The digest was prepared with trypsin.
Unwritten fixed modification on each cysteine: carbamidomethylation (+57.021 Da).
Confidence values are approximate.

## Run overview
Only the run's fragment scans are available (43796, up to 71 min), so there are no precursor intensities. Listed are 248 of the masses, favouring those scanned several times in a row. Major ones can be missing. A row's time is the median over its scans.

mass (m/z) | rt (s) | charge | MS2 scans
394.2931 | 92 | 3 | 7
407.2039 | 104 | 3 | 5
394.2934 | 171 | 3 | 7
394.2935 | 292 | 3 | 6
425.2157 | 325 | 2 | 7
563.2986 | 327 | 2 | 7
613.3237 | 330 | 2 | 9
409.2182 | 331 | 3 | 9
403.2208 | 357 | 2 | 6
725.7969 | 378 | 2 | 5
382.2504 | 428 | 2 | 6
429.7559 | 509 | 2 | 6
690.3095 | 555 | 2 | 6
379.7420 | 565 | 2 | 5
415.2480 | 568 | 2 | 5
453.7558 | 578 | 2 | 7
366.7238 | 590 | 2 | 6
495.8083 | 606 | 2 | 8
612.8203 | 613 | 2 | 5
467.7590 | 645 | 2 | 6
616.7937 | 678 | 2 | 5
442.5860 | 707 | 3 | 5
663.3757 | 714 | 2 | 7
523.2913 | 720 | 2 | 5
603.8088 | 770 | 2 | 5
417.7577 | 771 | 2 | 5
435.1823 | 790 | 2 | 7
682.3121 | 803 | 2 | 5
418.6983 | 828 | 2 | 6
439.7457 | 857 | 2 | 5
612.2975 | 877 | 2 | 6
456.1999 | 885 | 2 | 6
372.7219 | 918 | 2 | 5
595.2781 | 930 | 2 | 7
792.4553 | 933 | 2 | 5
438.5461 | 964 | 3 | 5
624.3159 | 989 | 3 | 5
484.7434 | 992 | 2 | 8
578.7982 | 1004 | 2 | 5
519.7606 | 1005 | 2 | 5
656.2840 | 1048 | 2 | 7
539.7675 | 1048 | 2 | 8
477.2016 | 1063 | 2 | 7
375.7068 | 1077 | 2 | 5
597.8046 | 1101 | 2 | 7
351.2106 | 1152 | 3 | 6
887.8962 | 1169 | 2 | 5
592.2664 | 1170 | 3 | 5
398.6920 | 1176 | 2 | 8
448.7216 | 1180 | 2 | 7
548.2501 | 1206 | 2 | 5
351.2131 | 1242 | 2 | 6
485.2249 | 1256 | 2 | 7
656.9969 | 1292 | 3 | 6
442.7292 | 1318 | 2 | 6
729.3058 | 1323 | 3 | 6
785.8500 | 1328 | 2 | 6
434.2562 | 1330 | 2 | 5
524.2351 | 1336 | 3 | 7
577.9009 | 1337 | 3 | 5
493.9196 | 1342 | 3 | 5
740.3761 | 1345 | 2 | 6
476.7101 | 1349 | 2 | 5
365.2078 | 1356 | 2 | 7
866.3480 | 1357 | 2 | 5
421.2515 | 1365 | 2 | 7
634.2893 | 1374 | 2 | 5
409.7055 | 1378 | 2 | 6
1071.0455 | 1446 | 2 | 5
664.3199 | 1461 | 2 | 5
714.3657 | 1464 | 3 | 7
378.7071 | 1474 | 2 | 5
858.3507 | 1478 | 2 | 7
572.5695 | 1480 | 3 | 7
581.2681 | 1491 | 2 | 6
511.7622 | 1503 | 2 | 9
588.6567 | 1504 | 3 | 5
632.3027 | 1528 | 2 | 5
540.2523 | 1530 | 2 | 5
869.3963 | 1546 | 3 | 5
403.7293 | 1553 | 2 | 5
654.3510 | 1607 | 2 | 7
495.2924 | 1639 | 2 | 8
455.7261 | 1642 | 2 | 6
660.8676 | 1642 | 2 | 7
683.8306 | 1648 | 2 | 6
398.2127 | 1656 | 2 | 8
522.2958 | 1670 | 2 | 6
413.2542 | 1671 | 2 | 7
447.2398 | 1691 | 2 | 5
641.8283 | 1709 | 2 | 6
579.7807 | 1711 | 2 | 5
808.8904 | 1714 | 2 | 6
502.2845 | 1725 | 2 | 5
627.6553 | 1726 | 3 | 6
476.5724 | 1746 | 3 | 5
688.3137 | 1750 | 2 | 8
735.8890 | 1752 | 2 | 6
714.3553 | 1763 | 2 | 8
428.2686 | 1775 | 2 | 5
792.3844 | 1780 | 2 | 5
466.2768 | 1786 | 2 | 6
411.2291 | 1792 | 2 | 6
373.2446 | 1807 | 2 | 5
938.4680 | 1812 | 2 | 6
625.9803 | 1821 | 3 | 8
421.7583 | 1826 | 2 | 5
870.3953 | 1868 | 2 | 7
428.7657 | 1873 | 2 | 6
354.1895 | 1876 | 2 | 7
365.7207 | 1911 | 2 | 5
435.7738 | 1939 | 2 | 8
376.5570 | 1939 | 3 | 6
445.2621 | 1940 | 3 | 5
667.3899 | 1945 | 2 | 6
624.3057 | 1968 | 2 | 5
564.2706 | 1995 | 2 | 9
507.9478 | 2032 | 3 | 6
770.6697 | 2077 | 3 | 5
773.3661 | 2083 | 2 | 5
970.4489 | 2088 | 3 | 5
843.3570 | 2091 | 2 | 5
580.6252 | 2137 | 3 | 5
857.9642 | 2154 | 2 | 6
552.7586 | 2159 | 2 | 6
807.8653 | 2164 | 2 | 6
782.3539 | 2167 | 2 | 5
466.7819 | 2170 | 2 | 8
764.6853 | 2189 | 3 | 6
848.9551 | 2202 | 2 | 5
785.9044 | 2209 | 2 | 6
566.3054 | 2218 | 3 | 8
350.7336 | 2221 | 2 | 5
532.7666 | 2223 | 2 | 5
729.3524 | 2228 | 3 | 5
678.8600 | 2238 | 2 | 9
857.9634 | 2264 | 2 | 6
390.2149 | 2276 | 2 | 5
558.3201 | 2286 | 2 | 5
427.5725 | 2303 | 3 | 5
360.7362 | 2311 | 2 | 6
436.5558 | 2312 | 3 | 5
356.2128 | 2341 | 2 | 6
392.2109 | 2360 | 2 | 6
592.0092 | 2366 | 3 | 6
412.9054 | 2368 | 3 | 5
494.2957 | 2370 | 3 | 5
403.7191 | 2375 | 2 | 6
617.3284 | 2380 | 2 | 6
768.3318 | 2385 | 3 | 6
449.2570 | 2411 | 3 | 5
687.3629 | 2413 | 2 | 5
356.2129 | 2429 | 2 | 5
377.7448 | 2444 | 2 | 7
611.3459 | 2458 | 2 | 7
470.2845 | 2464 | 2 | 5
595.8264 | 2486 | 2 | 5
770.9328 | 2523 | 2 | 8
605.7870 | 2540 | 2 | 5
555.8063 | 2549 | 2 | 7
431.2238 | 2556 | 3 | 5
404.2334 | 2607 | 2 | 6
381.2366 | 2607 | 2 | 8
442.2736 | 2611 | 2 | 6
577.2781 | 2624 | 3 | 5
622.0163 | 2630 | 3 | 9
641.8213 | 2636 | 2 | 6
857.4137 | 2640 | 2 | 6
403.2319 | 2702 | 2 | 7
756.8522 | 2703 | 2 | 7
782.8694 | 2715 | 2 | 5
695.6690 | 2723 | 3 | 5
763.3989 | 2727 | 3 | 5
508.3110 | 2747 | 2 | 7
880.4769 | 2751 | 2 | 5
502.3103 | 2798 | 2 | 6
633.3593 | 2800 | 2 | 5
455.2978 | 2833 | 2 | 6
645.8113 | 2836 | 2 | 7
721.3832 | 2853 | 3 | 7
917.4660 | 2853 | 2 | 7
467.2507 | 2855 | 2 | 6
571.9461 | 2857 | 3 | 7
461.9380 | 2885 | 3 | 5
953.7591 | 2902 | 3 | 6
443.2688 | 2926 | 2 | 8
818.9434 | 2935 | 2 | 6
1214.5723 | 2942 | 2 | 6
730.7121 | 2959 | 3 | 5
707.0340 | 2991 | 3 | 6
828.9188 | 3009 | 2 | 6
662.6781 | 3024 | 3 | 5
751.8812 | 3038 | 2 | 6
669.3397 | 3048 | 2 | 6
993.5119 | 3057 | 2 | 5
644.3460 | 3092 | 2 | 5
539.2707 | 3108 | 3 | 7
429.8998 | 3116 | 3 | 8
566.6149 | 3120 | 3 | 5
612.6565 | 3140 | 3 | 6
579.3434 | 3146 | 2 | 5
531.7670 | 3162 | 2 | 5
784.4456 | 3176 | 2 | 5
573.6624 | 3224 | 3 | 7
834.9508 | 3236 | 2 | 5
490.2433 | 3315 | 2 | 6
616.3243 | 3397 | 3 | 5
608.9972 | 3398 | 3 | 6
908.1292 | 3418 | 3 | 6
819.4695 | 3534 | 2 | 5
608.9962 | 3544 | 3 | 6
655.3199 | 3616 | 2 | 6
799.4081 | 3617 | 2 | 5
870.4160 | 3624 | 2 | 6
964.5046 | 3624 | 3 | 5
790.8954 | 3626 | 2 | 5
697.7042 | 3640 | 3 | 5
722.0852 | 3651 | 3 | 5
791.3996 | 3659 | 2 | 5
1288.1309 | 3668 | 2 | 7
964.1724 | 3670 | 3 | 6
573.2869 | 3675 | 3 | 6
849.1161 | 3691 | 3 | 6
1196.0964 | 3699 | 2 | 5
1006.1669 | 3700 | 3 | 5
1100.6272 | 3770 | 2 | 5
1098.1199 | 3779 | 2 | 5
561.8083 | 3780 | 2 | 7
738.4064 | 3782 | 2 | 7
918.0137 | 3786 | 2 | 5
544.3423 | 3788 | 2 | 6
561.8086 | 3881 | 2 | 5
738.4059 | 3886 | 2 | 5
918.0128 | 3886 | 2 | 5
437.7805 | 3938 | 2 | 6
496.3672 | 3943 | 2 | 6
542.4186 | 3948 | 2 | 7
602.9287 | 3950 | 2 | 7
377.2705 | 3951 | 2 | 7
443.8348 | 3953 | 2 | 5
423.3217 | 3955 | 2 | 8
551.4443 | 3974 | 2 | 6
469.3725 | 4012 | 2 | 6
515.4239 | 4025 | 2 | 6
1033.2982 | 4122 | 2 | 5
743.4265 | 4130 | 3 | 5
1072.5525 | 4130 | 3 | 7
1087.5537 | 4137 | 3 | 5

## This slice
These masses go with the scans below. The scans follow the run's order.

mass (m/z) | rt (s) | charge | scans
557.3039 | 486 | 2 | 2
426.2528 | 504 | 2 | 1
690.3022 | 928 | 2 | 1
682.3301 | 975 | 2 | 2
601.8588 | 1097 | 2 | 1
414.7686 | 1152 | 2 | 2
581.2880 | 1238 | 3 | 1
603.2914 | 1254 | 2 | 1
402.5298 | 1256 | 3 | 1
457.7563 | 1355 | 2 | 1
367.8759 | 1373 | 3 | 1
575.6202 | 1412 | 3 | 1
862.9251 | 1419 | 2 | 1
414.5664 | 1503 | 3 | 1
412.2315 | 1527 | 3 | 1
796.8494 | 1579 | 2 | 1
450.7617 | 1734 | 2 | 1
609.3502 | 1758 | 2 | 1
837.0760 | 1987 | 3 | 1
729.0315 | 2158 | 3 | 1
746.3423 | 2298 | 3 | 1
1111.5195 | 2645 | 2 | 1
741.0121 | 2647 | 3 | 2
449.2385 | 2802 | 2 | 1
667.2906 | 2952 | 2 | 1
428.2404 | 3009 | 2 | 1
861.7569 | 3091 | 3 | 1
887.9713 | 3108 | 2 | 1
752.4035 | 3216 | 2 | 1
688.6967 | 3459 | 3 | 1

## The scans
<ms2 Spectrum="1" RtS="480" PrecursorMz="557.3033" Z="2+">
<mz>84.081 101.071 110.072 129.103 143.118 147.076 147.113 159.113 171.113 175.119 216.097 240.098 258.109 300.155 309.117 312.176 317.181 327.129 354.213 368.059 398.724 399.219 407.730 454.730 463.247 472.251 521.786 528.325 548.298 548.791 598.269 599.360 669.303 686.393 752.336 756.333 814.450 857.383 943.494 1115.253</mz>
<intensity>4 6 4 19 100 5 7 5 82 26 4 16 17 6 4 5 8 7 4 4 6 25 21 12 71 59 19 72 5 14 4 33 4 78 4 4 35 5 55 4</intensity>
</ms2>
Annotated peaks:
K-NH3 immonium: 84.08
Q immonium: 101.07
a_2: 143.12
b_2: 171.11
y_1: 175.12
internal-QS: 216.10
internal-EQ-H2O: 240.10
internal-EQ: 258.11
b_3: 300.16
internal-PQK: 354.21
y_7-H2O++: 398.72
y_7-NH3++: 399.22
y_7++: 407.73
y_8-H2O++: 463.25
y_8++: 472.25
y_9++: 521.79
y_4: 528.33
prec-H2O++: 548.30
prec-NH3++: 548.79
y_5: 599.36
y_6: 686.39
y_7: 814.45
y_8: 943.49
Rank 1: AVEQSAPQKR
Estimated confidence: very strong

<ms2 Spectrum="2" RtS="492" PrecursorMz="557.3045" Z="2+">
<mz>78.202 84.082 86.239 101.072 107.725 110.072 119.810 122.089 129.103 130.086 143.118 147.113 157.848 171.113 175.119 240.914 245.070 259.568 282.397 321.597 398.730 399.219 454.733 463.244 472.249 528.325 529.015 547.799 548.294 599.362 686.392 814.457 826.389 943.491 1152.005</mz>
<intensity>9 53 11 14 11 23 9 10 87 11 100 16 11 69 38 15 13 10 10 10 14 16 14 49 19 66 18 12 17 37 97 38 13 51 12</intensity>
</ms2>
Same precursor as scan 1 and at about the same time. Recurring here: that scan's b_2, y_1, y_4, y_5, y_6, y_7, y_8 and y_8++.
Annotated peaks:
K-NH3 immonium: 84.08
Q immonium: 101.07
a_2: 143.12
b_2: 171.11
y_1: 175.12
y_7-H2O++: 398.73
y_7-NH3++: 399.22
y_8-H2O++: 463.24
y_8++: 472.25
y_4: 528.33
prec-H2O++: 548.29
y_5: 599.36
y_6: 686.39
y_7: 814.46
y_8: 943.49
Rank 1: AVEQSAPQKR
Estimated confidence: very strong

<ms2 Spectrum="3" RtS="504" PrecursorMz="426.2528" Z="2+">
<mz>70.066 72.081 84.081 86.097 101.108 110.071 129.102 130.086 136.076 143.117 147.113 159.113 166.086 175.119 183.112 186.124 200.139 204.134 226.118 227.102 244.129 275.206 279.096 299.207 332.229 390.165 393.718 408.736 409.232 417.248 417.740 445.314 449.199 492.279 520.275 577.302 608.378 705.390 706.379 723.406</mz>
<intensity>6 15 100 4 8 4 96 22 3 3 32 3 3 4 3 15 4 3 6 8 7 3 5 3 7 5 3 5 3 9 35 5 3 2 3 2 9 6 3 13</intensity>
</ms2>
Annotated peaks:
K-NH3 immonium: 84.08
L/I immonium: 86.10
a_1: 101.11
y_1-H2O: 129.10
y_1-NH3: 130.09
Y immonium: 136.08
y_1: 147.11
internal-GK: 186.12
b_2-H2O: 226.12
b_2-NH3: 227.10
b_2: 244.13
y_2: 275.21
internal-DY: 279.10
internal-LGK: 299.21
y_3: 332.23
b_3-NH3: 390.17
prec-H2O++: 417.25
prec-NH3++: 417.74
y_4: 445.31
internal-DYLG: 449.20
a_4: 492.28
b_4: 520.28
b_5: 577.30
y_5: 608.38
b_6: 705.39
y_6-NH3: 706.38
y_6: 723.41
Rank 1: KDYLGKK
Estimated confidence: very strong

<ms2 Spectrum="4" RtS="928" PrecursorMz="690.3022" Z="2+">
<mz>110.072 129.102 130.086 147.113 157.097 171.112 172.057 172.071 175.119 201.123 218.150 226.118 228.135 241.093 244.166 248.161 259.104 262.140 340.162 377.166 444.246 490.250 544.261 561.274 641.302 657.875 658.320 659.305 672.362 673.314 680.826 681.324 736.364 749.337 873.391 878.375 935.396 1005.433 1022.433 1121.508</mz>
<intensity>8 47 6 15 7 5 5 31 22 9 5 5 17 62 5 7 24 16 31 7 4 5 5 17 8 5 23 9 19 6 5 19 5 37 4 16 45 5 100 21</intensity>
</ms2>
Annotated peaks:
b_2: 172.07
y_1: 175.12
b_3-H2O: 241.09
b_3: 259.10
b_4-H2O: 340.16
y_5: 561.27
y_7: 749.34
y_8: 878.38
y_9: 935.40
y_10: 1022.43
y_11: 1121.51
Rank 1: NGSVSGEGMTNNGR
Estimated confidence: very strong

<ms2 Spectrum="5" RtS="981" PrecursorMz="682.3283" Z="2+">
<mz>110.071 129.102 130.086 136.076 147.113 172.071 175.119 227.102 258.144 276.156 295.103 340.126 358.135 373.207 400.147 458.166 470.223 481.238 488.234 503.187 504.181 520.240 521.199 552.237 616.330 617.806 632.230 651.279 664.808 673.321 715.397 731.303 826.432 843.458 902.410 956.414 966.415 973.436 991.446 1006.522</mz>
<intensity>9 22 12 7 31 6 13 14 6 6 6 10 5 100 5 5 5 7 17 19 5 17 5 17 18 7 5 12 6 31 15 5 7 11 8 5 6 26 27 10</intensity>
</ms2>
Annotated peaks:
y_1-H2O: 129.10
y_1-NH3: 130.09
Y immonium: 136.08
y_1: 147.11
internal-GN: 172.07
internal-PE: 227.10
y_2-H2O: 258.14
y_2: 276.16
b_4-H2O: 340.13
b_4: 358.14
y_3: 373.21
y_4-H2O: 470.22
y_4: 488.23
b_5-H2O: 503.19
b_5: 521.20
y_5: 616.33
y_11++: 617.81
b_6-NH3: 632.23
prec-H2O++: 673.32
y_6: 715.40
b_7-NH3: 731.30
y_7-NH3: 826.43
y_7: 843.46
b_9-H2O: 973.44
b_9: 991.45
y_8: 1006.52
Rank 1: EGGNYQVKDPEK
Estimated confidence: very strong

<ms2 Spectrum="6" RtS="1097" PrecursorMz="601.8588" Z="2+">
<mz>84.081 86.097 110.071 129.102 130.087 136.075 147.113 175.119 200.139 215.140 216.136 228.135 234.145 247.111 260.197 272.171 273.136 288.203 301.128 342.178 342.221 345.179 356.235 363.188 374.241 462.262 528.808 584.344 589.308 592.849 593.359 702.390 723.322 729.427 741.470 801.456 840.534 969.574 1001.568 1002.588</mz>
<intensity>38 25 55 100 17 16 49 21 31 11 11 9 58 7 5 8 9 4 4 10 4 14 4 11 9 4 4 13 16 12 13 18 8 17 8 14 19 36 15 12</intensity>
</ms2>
Annotated peaks:
K-NH3 immonium: 84.08
L/I immonium: 86.10
y_1: 175.12
b_2: 200.14
b_7++: 342.22
y_7: 589.31
y_8: 702.39
y_9: 801.46
b_11: 969.57
y_11: 1001.57
Rank 1: AKTVVIATGGAGR selected as M+2
Estimated confidence: strong

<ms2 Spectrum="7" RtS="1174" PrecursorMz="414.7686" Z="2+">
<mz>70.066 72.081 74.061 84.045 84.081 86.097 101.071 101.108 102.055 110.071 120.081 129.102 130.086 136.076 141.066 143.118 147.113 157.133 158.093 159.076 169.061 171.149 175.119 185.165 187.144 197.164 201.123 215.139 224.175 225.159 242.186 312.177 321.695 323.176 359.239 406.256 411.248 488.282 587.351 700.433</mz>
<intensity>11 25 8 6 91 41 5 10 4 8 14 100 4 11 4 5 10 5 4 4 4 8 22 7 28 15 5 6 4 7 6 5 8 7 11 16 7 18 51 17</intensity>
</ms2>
Annotated peaks:
V immonium: 72.08
E-H2O immonium: 84.05
K-NH3 immonium: 84.08
L/I immonium: 86.10
a_1: 101.11
E immonium: 102.06
y_1-NH3: 158.09
y_1: 175.12
b_2-H2O: 224.18
b_2-NH3: 225.16
b_2: 242.19
y_3: 359.24
prec-NH3++: 406.26
y_4: 488.28
y_5: 587.35
y_6: 700.43
Rank 1: KLVEIAR
Estimated confidence: very strong

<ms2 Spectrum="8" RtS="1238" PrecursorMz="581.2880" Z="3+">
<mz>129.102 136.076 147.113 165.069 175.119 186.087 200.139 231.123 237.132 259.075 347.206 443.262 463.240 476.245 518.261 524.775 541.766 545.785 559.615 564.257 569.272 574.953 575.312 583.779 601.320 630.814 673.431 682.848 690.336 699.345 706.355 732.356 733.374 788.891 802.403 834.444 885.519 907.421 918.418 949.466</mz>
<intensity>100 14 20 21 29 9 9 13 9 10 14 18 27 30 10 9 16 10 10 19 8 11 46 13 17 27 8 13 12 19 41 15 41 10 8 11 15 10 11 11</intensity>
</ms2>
Annotated peaks:
y_1-H2O: 129.10
Y immonium: 136.08
y_1: 147.11
b_2-NH3: 259.08
y_7++: 443.26
prec-CH4SO+++: 559.62
prec-H2O+++: 574.95
y_10++: 601.32
y_5: 673.43
y_11++: 682.85
y_12++: 733.37
y_13-NH3++: 788.89
y_7: 885.52
Rank 1: M[Oxidation]QTYMANPDKIERK selected as M+1
Estimated confidence: strong

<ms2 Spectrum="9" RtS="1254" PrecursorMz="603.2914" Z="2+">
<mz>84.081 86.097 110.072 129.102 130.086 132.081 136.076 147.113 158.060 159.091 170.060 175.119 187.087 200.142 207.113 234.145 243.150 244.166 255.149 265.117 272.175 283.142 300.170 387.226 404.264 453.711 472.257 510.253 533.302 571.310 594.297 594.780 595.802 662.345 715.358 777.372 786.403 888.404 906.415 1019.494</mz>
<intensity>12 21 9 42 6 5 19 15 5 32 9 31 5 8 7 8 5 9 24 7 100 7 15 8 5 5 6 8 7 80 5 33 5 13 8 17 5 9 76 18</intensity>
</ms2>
Annotated peaks:
K-NH3 immonium: 84.08
L/I immonium: 86.10
W immonium: 159.09
y_1: 175.12
a_2: 272.18
b_2: 300.17
y_3: 404.26
y_7++: 453.71
y_8++: 510.25
y_4: 533.30
prec-NH3++: 594.78
y_5: 662.35
y_6: 777.37
y_7-H2O: 888.40
y_7: 906.42
y_8: 1019.49
Rank 1: WIEDEETKR
Estimated confidence: very strong

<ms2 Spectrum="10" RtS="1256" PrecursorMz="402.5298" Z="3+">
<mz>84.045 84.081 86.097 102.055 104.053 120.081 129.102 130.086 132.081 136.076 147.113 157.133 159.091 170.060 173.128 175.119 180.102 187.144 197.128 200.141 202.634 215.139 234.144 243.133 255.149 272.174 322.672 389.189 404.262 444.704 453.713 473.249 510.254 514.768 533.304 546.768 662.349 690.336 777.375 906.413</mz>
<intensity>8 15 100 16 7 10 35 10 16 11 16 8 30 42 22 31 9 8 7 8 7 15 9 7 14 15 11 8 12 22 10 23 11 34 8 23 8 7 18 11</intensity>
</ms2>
Same neutral mass as scan 9, in a different charge state and at about the same time. The peaks in common include scan 9's y_1, y_3, y_4, y_5, y_6, y_7, y_7++ and y_8++.
Annotated peaks:
E-H2O immonium: 84.05
K-NH3 immonium: 84.08
L/I immonium: 86.10
E immonium: 102.06
W immonium: 159.09
y_1: 175.12
y_3++: 202.63
internal-IE-CO: 215.14
internal-IE: 243.13
a_2: 272.17
y_5-H2O++: 322.67
y_6++: 389.19
y_3: 404.26
y_7-H2O++: 444.70
y_7++: 453.71
y_8++: 510.25
y_4: 533.30
y_5: 662.35
y_6: 777.38
y_7: 906.41
Rank 1: WIEDEETKR
Estimated confidence: very strong

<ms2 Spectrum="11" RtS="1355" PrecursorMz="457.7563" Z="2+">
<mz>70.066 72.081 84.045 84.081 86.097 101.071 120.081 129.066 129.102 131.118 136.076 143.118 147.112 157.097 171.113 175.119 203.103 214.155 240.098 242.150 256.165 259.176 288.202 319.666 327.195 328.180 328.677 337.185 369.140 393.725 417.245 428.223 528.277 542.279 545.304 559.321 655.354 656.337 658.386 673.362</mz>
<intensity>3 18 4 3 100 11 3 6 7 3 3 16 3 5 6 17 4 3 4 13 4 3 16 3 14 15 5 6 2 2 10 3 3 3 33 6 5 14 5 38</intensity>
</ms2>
Annotated peaks:
E-H2O immonium: 84.05
L/I immonium: 86.10
a_2: 101.07
b_2: 129.07
internal-GI-CO: 143.12
internal-GI: 171.11
y_1: 175.12
a_3: 214.16
b_3: 242.15
y_2: 288.20
y_5-H2O++: 328.18
y_5++: 337.19
y_6++: 393.73
y_3: 417.25
y_4-NH3: 528.28
y_4: 545.30
y_5-H2O: 655.35
y_5-NH3: 656.34
y_5: 673.36
Rank 1: AGIQQEIR
Estimated confidence: strong

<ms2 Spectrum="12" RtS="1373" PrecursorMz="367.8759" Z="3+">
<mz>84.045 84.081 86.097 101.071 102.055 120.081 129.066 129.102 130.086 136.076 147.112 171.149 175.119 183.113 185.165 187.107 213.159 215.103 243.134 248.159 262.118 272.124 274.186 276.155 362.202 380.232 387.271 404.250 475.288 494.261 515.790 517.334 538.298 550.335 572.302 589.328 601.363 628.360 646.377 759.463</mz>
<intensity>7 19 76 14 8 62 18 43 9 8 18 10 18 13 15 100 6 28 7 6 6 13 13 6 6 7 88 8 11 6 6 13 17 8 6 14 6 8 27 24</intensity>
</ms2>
Annotated peaks:
E-H2O immonium: 84.05
K-NH3 immonium: 84.08
L/I immonium: 86.10
a_1: 101.07
E immonium: 102.06
y_1-H2O: 129.10
y_1-NH3: 130.09
y_1: 147.11
prec-NH3+++: 362.20
y_6++: 380.23
y_3: 404.25
y_4: 517.33
y_6: 759.46
Rank 1: QDVEIIEKK
Estimated confidence: strong

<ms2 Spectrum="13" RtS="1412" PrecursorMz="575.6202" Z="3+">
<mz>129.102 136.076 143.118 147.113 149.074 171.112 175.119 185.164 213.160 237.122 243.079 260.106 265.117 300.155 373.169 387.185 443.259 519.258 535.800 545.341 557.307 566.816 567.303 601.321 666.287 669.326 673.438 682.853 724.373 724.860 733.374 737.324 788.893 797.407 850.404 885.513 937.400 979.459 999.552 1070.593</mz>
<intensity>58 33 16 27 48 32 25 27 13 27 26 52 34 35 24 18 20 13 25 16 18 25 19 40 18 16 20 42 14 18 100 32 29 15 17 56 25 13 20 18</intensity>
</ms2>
Annotated peaks:
y_1-H2O: 129.10
Y immonium: 136.08
y_1: 147.11
internal-TY-CO: 237.12
b_2-NH3: 243.08
b_2: 260.11
internal-TY: 265.12
y_7++: 443.26
y_9++: 535.80
y_4: 545.34
y_10++: 601.32
y_5: 673.44
y_11++: 682.85
y_12-H2O++: 724.37
y_12-NH3++: 724.86
y_12++: 733.37
y_13-NH3++: 788.89
y_13++: 797.41
y_7: 885.51
b_8: 937.40
y_8: 999.55
y_9: 1070.59
Rank 1: MQTYMANPDKIERK
Estimated confidence: very strong

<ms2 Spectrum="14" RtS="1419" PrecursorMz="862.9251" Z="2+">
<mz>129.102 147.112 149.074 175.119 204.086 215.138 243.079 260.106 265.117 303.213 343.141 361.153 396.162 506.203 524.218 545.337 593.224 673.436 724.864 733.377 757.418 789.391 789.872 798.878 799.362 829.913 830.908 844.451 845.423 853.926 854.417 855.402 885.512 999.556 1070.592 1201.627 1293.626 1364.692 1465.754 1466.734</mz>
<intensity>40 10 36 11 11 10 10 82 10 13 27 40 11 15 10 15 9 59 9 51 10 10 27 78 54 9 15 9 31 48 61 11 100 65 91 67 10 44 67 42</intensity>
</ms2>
The same neutral mass as scan 13, in a different charge state and at about the same time. Recurring here: scan 13's b_2, y_1, y_4, y_5, y_7, y_8, y_9 and y_12++.
Annotated peaks:
y_1-H2O: 129.10
y_1: 147.11
b_2-NH3: 243.08
b_2: 260.11
internal-TY: 265.12
y_2: 303.21
b_3-H2O: 343.14
b_3: 361.15
b_4-H2O: 506.20
b_4: 524.22
y_4: 545.34
y_5: 673.44
y_12-NH3++: 724.86
y_12++: 733.38
b_13++: 789.87
prec-H2O++: 853.93
prec-NH3++: 854.42
y_7: 885.51
y_8: 999.56
y_9: 1070.59
y_10: 1201.63
y_11: 1364.69
y_12: 1465.75
Rank 1: MQTYMANPDKIERK
Estimated confidence: very strong

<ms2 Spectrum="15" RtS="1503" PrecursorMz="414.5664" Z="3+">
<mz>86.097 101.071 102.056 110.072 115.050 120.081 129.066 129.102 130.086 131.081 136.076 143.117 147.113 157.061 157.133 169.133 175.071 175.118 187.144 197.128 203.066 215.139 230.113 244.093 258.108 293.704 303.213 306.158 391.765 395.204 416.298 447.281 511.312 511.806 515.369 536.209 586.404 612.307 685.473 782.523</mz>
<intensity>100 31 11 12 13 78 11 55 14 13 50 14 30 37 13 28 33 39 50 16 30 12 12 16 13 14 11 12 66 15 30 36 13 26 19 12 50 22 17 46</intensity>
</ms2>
Annotated peaks:
L/I immonium: 86.10
Q immonium: 101.07
E immonium: 102.06
internal-PV-CO: 169.13
a_2: 175.07
y_1: 175.12
internal-PV: 197.13
b_2: 203.07
internal-QE-CO: 230.11
internal-DQ: 244.09
internal-QE: 258.11
y_5++: 293.70
y_2: 303.21
y_7++: 391.77
y_3: 416.30
y_8-H2O++: 447.28
y_9-H2O++: 511.31
y_9-NH3++: 511.81
y_4: 515.37
y_5: 586.40
y_6: 685.47
y_7: 782.52
Rank 1: SDQEPVAVLKR
Estimated confidence: very strong

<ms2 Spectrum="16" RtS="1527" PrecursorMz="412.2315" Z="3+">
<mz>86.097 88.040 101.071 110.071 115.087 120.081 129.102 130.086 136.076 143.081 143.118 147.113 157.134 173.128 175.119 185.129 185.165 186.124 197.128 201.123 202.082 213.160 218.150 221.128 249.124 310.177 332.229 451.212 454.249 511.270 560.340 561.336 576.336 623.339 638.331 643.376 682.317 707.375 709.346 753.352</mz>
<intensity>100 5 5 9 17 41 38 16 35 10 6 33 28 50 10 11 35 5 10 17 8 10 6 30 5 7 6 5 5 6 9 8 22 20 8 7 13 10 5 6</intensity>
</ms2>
Annotated peaks:
L/I immonium: 86.10
D immonium: 88.04
y_1-H2O: 129.10
y_1-NH3: 130.09
y_1: 147.11
a_2: 185.17
b_2: 213.16
b_3-NH3: 310.18
y_3: 332.23
y_8++: 454.25
y_9++: 511.27
y_5: 560.34
y_6-CH4SO: 643.38
y_6: 707.38
Rank 1: LVNSIM[Oxidation]LDGKK selected as M+1
Estimated confidence: strong
Other contenders: LVN[Deamidated]SIM[Oxidation]LDGKK [very weak]
A deamidated peptide is hard to tell from a heavier isotope of the unmodified one.

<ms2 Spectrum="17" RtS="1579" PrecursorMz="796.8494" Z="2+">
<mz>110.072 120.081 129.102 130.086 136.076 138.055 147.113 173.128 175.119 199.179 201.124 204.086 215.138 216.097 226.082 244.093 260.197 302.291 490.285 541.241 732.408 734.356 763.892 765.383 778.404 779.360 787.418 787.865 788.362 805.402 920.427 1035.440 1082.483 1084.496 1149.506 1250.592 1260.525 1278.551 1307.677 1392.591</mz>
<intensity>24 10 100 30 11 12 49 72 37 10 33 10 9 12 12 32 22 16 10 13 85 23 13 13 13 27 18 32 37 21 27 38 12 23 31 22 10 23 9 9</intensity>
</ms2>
Annotated peaks:
y_1-H2O: 129.10
y_1-NH3: 130.09
y_1: 147.11
a_2: 173.13
b_2: 201.12
internal-NE-CO: 216.10
internal-NE-H2O: 226.08
internal-NE: 244.09
y_2: 260.20
y_4: 490.29
y_6: 734.36
y_7-NH3: 788.36
y_7: 805.40
y_8: 920.43
y_9: 1035.44
y_10: 1149.51
y_11-H2O: 1260.53
y_11: 1278.55
y_12: 1392.59
Rank 1: SLNENDDADETEIK
Estimated confidence: very strong

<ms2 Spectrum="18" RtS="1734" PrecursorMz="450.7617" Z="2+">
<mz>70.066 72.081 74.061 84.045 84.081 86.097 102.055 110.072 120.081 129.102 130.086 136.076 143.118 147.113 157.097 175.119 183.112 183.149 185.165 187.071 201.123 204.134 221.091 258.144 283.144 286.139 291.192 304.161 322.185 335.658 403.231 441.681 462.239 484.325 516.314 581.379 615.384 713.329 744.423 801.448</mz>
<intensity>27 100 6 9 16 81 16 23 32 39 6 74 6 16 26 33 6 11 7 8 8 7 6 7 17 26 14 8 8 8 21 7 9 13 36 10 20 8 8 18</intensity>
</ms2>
Annotated peaks:
V immonium: 72.08
E-H2O immonium: 84.05
L/I immonium: 86.10
E immonium: 102.06
a_2: 129.10
b_2: 157.10
y_1: 175.12
internal-GE: 187.07
a_3: 258.14
b_3: 286.14
y_2: 304.16
y_3: 403.23
y_4: 516.31
y_5: 615.38
y_6: 744.42
y_7: 801.45
Rank 1: VGEVLVER
Estimated confidence: very strong

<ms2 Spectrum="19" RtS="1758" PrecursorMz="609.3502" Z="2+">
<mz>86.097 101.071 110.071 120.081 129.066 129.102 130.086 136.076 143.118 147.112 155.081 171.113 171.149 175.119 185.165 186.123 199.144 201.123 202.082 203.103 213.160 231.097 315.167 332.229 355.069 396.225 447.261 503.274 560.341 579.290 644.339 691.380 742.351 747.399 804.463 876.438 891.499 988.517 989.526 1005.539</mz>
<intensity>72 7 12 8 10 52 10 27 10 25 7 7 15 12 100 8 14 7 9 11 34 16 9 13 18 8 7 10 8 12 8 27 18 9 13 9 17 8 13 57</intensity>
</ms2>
Annotated peaks:
L/I immonium: 86.10
y_1-H2O: 129.10
y_1-NH3: 130.09
y_1: 147.11
a_2: 185.17
internal-GK: 186.12
internal-SI: 201.12
internal-NS: 202.08
b_2: 213.16
internal-NSI: 315.17
y_3: 332.23
b_4-H2O: 396.23
y_4: 447.26
y_9++: 503.27
y_5: 560.34
y_6: 691.38
y_7: 804.46
y_8: 891.50
y_9-NH3: 988.52
y_9: 1005.54
Rank 1: LVNSIMLDGKK
Estimated confidence: very strong

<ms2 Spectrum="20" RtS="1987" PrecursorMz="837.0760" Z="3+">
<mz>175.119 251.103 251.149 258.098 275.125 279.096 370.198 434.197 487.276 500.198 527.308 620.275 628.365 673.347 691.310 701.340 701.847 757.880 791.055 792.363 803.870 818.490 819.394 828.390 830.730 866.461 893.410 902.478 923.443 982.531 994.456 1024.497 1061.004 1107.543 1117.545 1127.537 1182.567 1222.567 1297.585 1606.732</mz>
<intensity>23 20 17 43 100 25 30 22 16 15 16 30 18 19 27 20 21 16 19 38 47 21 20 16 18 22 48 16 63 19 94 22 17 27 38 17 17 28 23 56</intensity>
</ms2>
Annotated peaks:
y_1: 175.12
internal-HL: 251.15
b_2: 275.13
b_3-H2O: 370.20
y_4: 434.20
b_4: 487.28
internal-PGTED: 500.20
y_5: 620.28
b_6: 673.35
y_6: 691.31
b_13++: 701.34
b_13++ isotope: 701.85
b_14++: 757.88
y_22+++: 791.06
y_7: 792.36
y_15++: 803.87
prec-H2O+++: 830.73
y_8: 893.41
b_8: 902.48
y_9: 994.46
y_20++: 1061.00
y_10: 1107.54
y_21++: 1117.55
y_11: 1222.57
y_15: 1606.73
Rank 1: HHLVADKTPGTEDITTTAWSGDR selected as M+1
Estimated confidence: very strong

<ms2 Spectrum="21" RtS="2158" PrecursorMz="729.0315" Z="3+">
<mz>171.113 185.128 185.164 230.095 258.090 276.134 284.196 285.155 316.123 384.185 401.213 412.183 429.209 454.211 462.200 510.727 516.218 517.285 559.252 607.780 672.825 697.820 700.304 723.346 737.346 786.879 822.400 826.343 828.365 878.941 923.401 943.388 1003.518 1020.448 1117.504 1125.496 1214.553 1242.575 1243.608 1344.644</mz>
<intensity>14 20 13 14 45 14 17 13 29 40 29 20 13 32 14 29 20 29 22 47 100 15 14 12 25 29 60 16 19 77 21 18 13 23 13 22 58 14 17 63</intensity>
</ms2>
Annotated peaks:
internal-GI: 171.11
internal-IA: 185.13
internal-PC-CO: 230.10
internal-PC: 258.09
internal-GII: 284.20
internal-NGI: 285.16
b_4: 316.12
a_5: 401.21
b_5-NH3: 412.18
b_5: 429.21
y_11++: 672.83
y_12++: 737.35
y_13++: 786.88
y_14++: 822.40
y_15++: 878.94
y_8: 1003.52
y_11: 1344.64
Rank 1: GSNGIIAVEPDETKEQPCIK
Estimated confidence: strong

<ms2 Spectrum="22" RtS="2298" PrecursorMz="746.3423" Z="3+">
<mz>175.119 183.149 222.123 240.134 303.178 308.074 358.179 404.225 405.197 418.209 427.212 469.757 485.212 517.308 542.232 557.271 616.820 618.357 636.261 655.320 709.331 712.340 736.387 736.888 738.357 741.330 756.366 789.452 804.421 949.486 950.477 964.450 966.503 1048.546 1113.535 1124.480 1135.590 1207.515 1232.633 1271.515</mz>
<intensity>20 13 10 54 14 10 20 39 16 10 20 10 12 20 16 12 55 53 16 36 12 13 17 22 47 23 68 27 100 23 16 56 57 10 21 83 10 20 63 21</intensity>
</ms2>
Annotated peaks:
y_1: 175.12
y_2: 303.18
internal-M[Oxidation]C: 308.07
internal-PIM[Oxidation]: 358.18
y_3: 404.23
b_8-H2O++: 418.21
b_8++: 427.21
b_4: 485.21
y_4: 517.31
b_5: 542.23
b_10++: 557.27
y_5: 618.36
y_10++: 636.26
b_6: 655.32
y_12-CH4SO++: 709.33
b_7-H2O: 738.36
y_12++: 741.33
b_7: 756.37
y_7: 804.42
y_8: 964.45
b_9: 966.50
b_10: 1113.54
y_9: 1124.48
y_10-CH4SO: 1207.52
y_10: 1271.52
Rank 1: AFEHGITPIM[Oxidation]CCGETLTQR
Estimated confidence: very strong
Probable second peptide in the scan: EKPSVCPLGFEVK, charge 2, m/z 745.39; its peaks: y_7 789.45, y_8 949.49, y_9 1048.55, y_11 1232.63

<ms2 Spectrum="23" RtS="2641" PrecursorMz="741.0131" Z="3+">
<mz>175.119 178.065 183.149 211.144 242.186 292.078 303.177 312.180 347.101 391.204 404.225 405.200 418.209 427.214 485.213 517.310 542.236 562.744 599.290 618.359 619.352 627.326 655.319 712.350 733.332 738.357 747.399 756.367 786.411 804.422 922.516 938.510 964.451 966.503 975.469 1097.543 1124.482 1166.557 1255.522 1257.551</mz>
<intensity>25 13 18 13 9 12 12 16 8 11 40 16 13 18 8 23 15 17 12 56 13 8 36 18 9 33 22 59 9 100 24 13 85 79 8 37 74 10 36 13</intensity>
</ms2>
Relative to scan 22, this peptide measures about 15.99 Da lighter. The peaks in common include that scan's y_1, y_2, y_3, y_4, y_5, y_7, y_8 and y_9. Shifted by that mass, divided by the ion's charge: that scan's b_10 to 1097.54, y_10 to 1255.52, y_12++ to 733.33.
Annotated peaks:
y_1: 175.12
internal-PI-CO: 183.15
internal-PI: 211.14
internal-MC: 292.08
y_2: 303.18
internal-CGE: 347.10
y_3: 404.23
b_8-H2O++: 418.21
b_8++: 427.21
b_4: 485.21
y_4: 517.31
b_5: 542.24
y_9++: 562.74
y_5: 618.36
a_6: 627.33
b_6: 655.32
y_12++: 733.33
b_7-H2O: 738.36
y_6: 747.40
b_7: 756.37
y_7-H2O: 786.41
y_7: 804.42
a_9: 938.51
y_8: 964.45
b_9: 966.50
b_10: 1097.54
y_9: 1124.48
y_10: 1255.52
Rank 1: AFEHGITPIMCCGETLTQR
Estimated confidence: very strong

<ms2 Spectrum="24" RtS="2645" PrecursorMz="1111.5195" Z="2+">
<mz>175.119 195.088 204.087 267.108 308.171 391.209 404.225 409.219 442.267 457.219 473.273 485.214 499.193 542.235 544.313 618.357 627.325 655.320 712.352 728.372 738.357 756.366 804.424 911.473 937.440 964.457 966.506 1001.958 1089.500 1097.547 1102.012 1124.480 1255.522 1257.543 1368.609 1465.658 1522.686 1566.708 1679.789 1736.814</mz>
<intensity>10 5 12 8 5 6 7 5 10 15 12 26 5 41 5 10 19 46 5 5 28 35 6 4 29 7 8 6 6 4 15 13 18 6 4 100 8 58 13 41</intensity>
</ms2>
Annotated peaks:
y_1: 175.12
internal-HG: 195.09
internal-EH: 267.11
internal-HGI: 308.17
y_3: 404.23
internal-HGIT: 409.22
a_4: 457.22
b_4: 485.21
b_5: 542.24
y_5: 618.36
a_6: 627.33
b_6: 655.32
a_7: 728.37
b_7-H2O: 738.36
b_7: 756.37
y_7: 804.42
y_16++: 937.44
y_8: 964.46
b_9: 966.51
y_17++: 1001.96
b_10: 1097.55
prec-H2O++: 1102.01
y_9: 1124.48
y_10: 1255.52
y_11: 1368.61
y_12: 1465.66
y_13: 1566.71
y_14: 1679.79
y_15: 1736.81
Rank 1: AFEHGITPIMCCGETLTQR selected as M+1
Estimated confidence: very strong

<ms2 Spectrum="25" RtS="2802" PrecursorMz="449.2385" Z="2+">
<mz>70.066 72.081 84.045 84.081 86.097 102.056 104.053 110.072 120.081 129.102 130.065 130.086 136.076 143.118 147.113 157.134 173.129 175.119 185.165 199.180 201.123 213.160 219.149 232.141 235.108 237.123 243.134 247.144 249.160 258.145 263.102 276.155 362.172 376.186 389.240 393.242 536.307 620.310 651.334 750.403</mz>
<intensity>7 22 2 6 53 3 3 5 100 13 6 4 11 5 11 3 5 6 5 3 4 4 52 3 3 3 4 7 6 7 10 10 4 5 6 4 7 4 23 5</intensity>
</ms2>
Annotated peaks:
V immonium: 72.08
E-H2O immonium: 84.05
K-NH3 immonium: 84.08
L/I immonium: 86.10
E immonium: 102.06
F immonium: 120.08
y_1-H2O: 129.10
y_1-NH3: 130.09
y_1: 147.11
a_2: 219.15
internal-DF-CO: 235.11
internal-LE: 243.13
b_2: 247.14
y_2-H2O: 258.15
internal-DF: 263.10
y_2: 276.16
b_3: 362.17
internal-DFL: 376.19
y_3: 389.24
y_4: 536.31
y_5: 651.33
y_6: 750.40
Rank 1: FVDFLEK
Estimated confidence: very strong

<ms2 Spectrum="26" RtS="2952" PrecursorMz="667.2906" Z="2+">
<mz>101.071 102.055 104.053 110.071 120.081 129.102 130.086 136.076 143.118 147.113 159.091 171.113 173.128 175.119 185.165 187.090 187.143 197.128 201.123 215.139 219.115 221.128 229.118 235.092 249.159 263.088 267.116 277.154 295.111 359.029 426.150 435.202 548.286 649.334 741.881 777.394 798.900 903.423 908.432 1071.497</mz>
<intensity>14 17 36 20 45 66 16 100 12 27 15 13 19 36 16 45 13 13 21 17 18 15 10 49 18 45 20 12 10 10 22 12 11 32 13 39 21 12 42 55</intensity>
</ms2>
Annotated peaks:
Q immonium: 101.07
E immonium: 102.06
M immonium: 104.05
Y immonium: 136.08
y_1: 175.12
internal-TL-CO: 187.14
internal-TL-H2O: 197.13
internal-TL: 215.14
a_2: 235.09
b_2: 263.09
internal-MY-CO: 267.12
internal-MY: 295.11
b_3: 426.15
y_3: 435.20
y_4: 548.29
y_5: 649.33
y_6: 777.39
y_7: 908.43
y_8: 1071.50
Rank 1: MMYMQTLMER
Estimated confidence: very strong

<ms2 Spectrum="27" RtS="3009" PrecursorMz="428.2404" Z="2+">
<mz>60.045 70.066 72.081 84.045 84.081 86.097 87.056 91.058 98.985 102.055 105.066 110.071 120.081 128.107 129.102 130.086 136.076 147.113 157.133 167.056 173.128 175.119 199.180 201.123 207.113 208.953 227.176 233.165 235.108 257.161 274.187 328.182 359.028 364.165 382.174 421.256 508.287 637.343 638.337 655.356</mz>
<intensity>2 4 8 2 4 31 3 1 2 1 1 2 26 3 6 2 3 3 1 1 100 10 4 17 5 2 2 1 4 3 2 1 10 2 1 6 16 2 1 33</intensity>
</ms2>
Annotated peaks:
a_1: 60.05
V immonium: 72.08
L/I immonium: 86.10
F immonium: 120.08
a_2: 173.13
y_1: 175.12
b_2: 201.12
internal-FS-CO: 207.11
internal-FS: 235.11
y_2-NH3: 257.16
y_2: 274.19
y_5++: 328.18
internal-FSF-H2O: 364.17
internal-FSF: 382.17
y_3: 421.26
y_4: 508.29
y_5-H2O: 637.34
y_5: 655.36
Rank 1: SIFSFVR
Estimated confidence: very strong

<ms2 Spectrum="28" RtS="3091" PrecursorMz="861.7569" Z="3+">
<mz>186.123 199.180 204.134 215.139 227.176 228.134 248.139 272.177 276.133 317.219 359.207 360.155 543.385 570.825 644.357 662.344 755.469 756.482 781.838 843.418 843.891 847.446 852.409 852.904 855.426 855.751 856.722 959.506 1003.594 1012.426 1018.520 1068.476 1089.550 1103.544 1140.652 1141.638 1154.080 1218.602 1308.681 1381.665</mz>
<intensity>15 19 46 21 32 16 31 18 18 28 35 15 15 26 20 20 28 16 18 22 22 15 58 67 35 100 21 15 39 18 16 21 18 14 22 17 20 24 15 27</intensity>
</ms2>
Annotated peaks:
y_2-H2O: 186.12
internal-LL-CO: 199.18
y_2: 204.13
internal-LL: 227.18
a_2: 248.14
b_2: 276.13
y_3: 317.22
b_3-NH3: 360.16
y_5: 543.39
y_10++: 570.83
y_7: 755.47
b_13-NH3++: 781.84
prec-H2O+++: 855.43
prec-NH3+++: 855.75
y_9: 1003.59
b_18-NH3++: 1068.48
y_19++: 1103.54
y_10: 1140.65
y_20++: 1154.08
b_21++: 1218.60
Rank 1: QFTECGEKGEYIHFTPDLLLGK selected as M+1
Estimated confidence: strong

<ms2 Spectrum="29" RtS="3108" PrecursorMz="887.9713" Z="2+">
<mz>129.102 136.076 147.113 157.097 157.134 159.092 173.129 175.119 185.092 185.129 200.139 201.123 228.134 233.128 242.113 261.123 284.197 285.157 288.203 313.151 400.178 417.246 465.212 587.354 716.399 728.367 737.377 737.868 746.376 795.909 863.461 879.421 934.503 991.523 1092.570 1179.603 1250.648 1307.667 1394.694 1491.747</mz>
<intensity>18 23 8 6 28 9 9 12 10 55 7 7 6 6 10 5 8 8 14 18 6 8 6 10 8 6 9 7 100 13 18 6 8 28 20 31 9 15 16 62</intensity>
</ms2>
Annotated peaks:
internal-PS-CO: 157.10
a_2: 157.13
y_1: 175.12
internal-PS: 185.09
b_2: 185.13
internal-PSG: 242.11
b_3: 284.20
y_2: 288.20
internal-PSGA: 313.15
y_3: 417.25
y_5: 587.35
y_6: 716.40
y_15-H2O++: 737.38
y_15-NH3++: 737.87
y_15++: 746.38
y_16++: 795.91
y_7: 863.46
y_8: 934.50
y_9: 991.52
y_10: 1092.57
y_11: 1179.60
y_12: 1250.65
y_13: 1307.67
y_14: 1394.69
y_15: 1491.75
Rank 1: AIVPSGASTGAFEAVELR
Estimated confidence: very strong

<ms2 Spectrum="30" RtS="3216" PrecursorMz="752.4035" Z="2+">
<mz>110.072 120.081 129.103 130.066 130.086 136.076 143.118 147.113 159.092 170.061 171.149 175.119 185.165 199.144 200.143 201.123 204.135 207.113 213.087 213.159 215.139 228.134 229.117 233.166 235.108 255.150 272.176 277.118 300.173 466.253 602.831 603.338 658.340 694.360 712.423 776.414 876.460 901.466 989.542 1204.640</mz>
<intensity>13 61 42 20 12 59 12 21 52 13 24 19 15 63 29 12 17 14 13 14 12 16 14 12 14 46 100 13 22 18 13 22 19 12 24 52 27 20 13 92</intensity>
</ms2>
Annotated peaks:
y_1-H2O: 129.10
y_1-NH3: 130.09
y_1: 147.11
W immonium: 159.09
internal-LGG: 228.13
a_2: 272.18
b_2: 300.17
y_11++: 602.83
y_7: 876.46
y_8: 989.54
y_11: 1204.64
Rank 1: WLGGTLTNWNTIK
Estimated confidence: strong

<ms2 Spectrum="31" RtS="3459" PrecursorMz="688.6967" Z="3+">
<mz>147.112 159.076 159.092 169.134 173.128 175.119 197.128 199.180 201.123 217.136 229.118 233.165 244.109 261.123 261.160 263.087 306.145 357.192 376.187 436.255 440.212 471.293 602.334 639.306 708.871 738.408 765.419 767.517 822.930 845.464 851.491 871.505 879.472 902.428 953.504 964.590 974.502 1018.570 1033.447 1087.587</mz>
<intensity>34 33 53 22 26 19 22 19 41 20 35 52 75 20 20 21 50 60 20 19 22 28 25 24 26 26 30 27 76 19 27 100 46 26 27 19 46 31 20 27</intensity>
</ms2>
Annotated peaks:
y_1: 147.11
y_6: 738.41
y_7: 851.49
y_8: 964.59
Rank 1: EAIDVPVNEMLIVELYSK selected as M+2
Estimated confidence: very weak
Other contenders: EAIDVPVN[Deamidated]EMLIVELYSK selected as M+1 [very weak]
A deamidated peptide is hard to tell from a heavier isotope of the unmodified one.

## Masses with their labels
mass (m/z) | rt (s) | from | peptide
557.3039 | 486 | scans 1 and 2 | AVEQSAPQKR
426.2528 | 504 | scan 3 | KDYLGKK
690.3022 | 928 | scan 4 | NGSVSGEGMTNNGR
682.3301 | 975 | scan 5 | EGGNYQVKDPEK
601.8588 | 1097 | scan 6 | AKTVVIATGGAGR selected as M+2
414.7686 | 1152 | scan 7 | KLVEIAR
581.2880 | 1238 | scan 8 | M[Oxidation]QTYMANPDKIERK selected as M+1
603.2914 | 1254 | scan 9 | WIEDEETKR
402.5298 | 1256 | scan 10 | WIEDEETKR
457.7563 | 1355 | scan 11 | AGIQQEIR
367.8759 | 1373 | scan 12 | QDVEIIEKK
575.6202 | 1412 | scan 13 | MQTYMANPDKIERK
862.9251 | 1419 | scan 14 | MQTYMANPDKIERK
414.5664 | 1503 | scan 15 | SDQEPVAVLKR
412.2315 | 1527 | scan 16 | LVNSIM[Oxidation]LDGKK selected as M+1
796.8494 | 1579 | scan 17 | SLNENDDADETEIK
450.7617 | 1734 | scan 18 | VGEVLVER
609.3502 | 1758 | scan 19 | LVNSIMLDGKK
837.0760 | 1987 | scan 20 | HHLVADKTPGTEDITTTAWSGDR selected as M+1
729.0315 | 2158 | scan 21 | GSNGIIAVEPDETKEQPCIK
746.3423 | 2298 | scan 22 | AFEHGITPIM[Oxidation]CCGETLTQR
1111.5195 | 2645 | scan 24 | AFEHGITPIMCCGETLTQR selected as M+1
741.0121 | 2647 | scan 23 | AFEHGITPIMCCGETLTQR
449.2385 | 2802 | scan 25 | FVDFLEK
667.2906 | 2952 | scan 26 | MMYMQTLMER
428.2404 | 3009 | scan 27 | SIFSFVR
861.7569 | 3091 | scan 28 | QFTECGEKGEYIHFTPDLLLGK selected as M+1
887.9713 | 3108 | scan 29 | AIVPSGASTGAFEAVELR
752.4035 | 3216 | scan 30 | WLGGTLTNWNTIK
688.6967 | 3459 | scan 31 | EAIDVPVNEMLIVELYSK selected as M+2 (only a guess)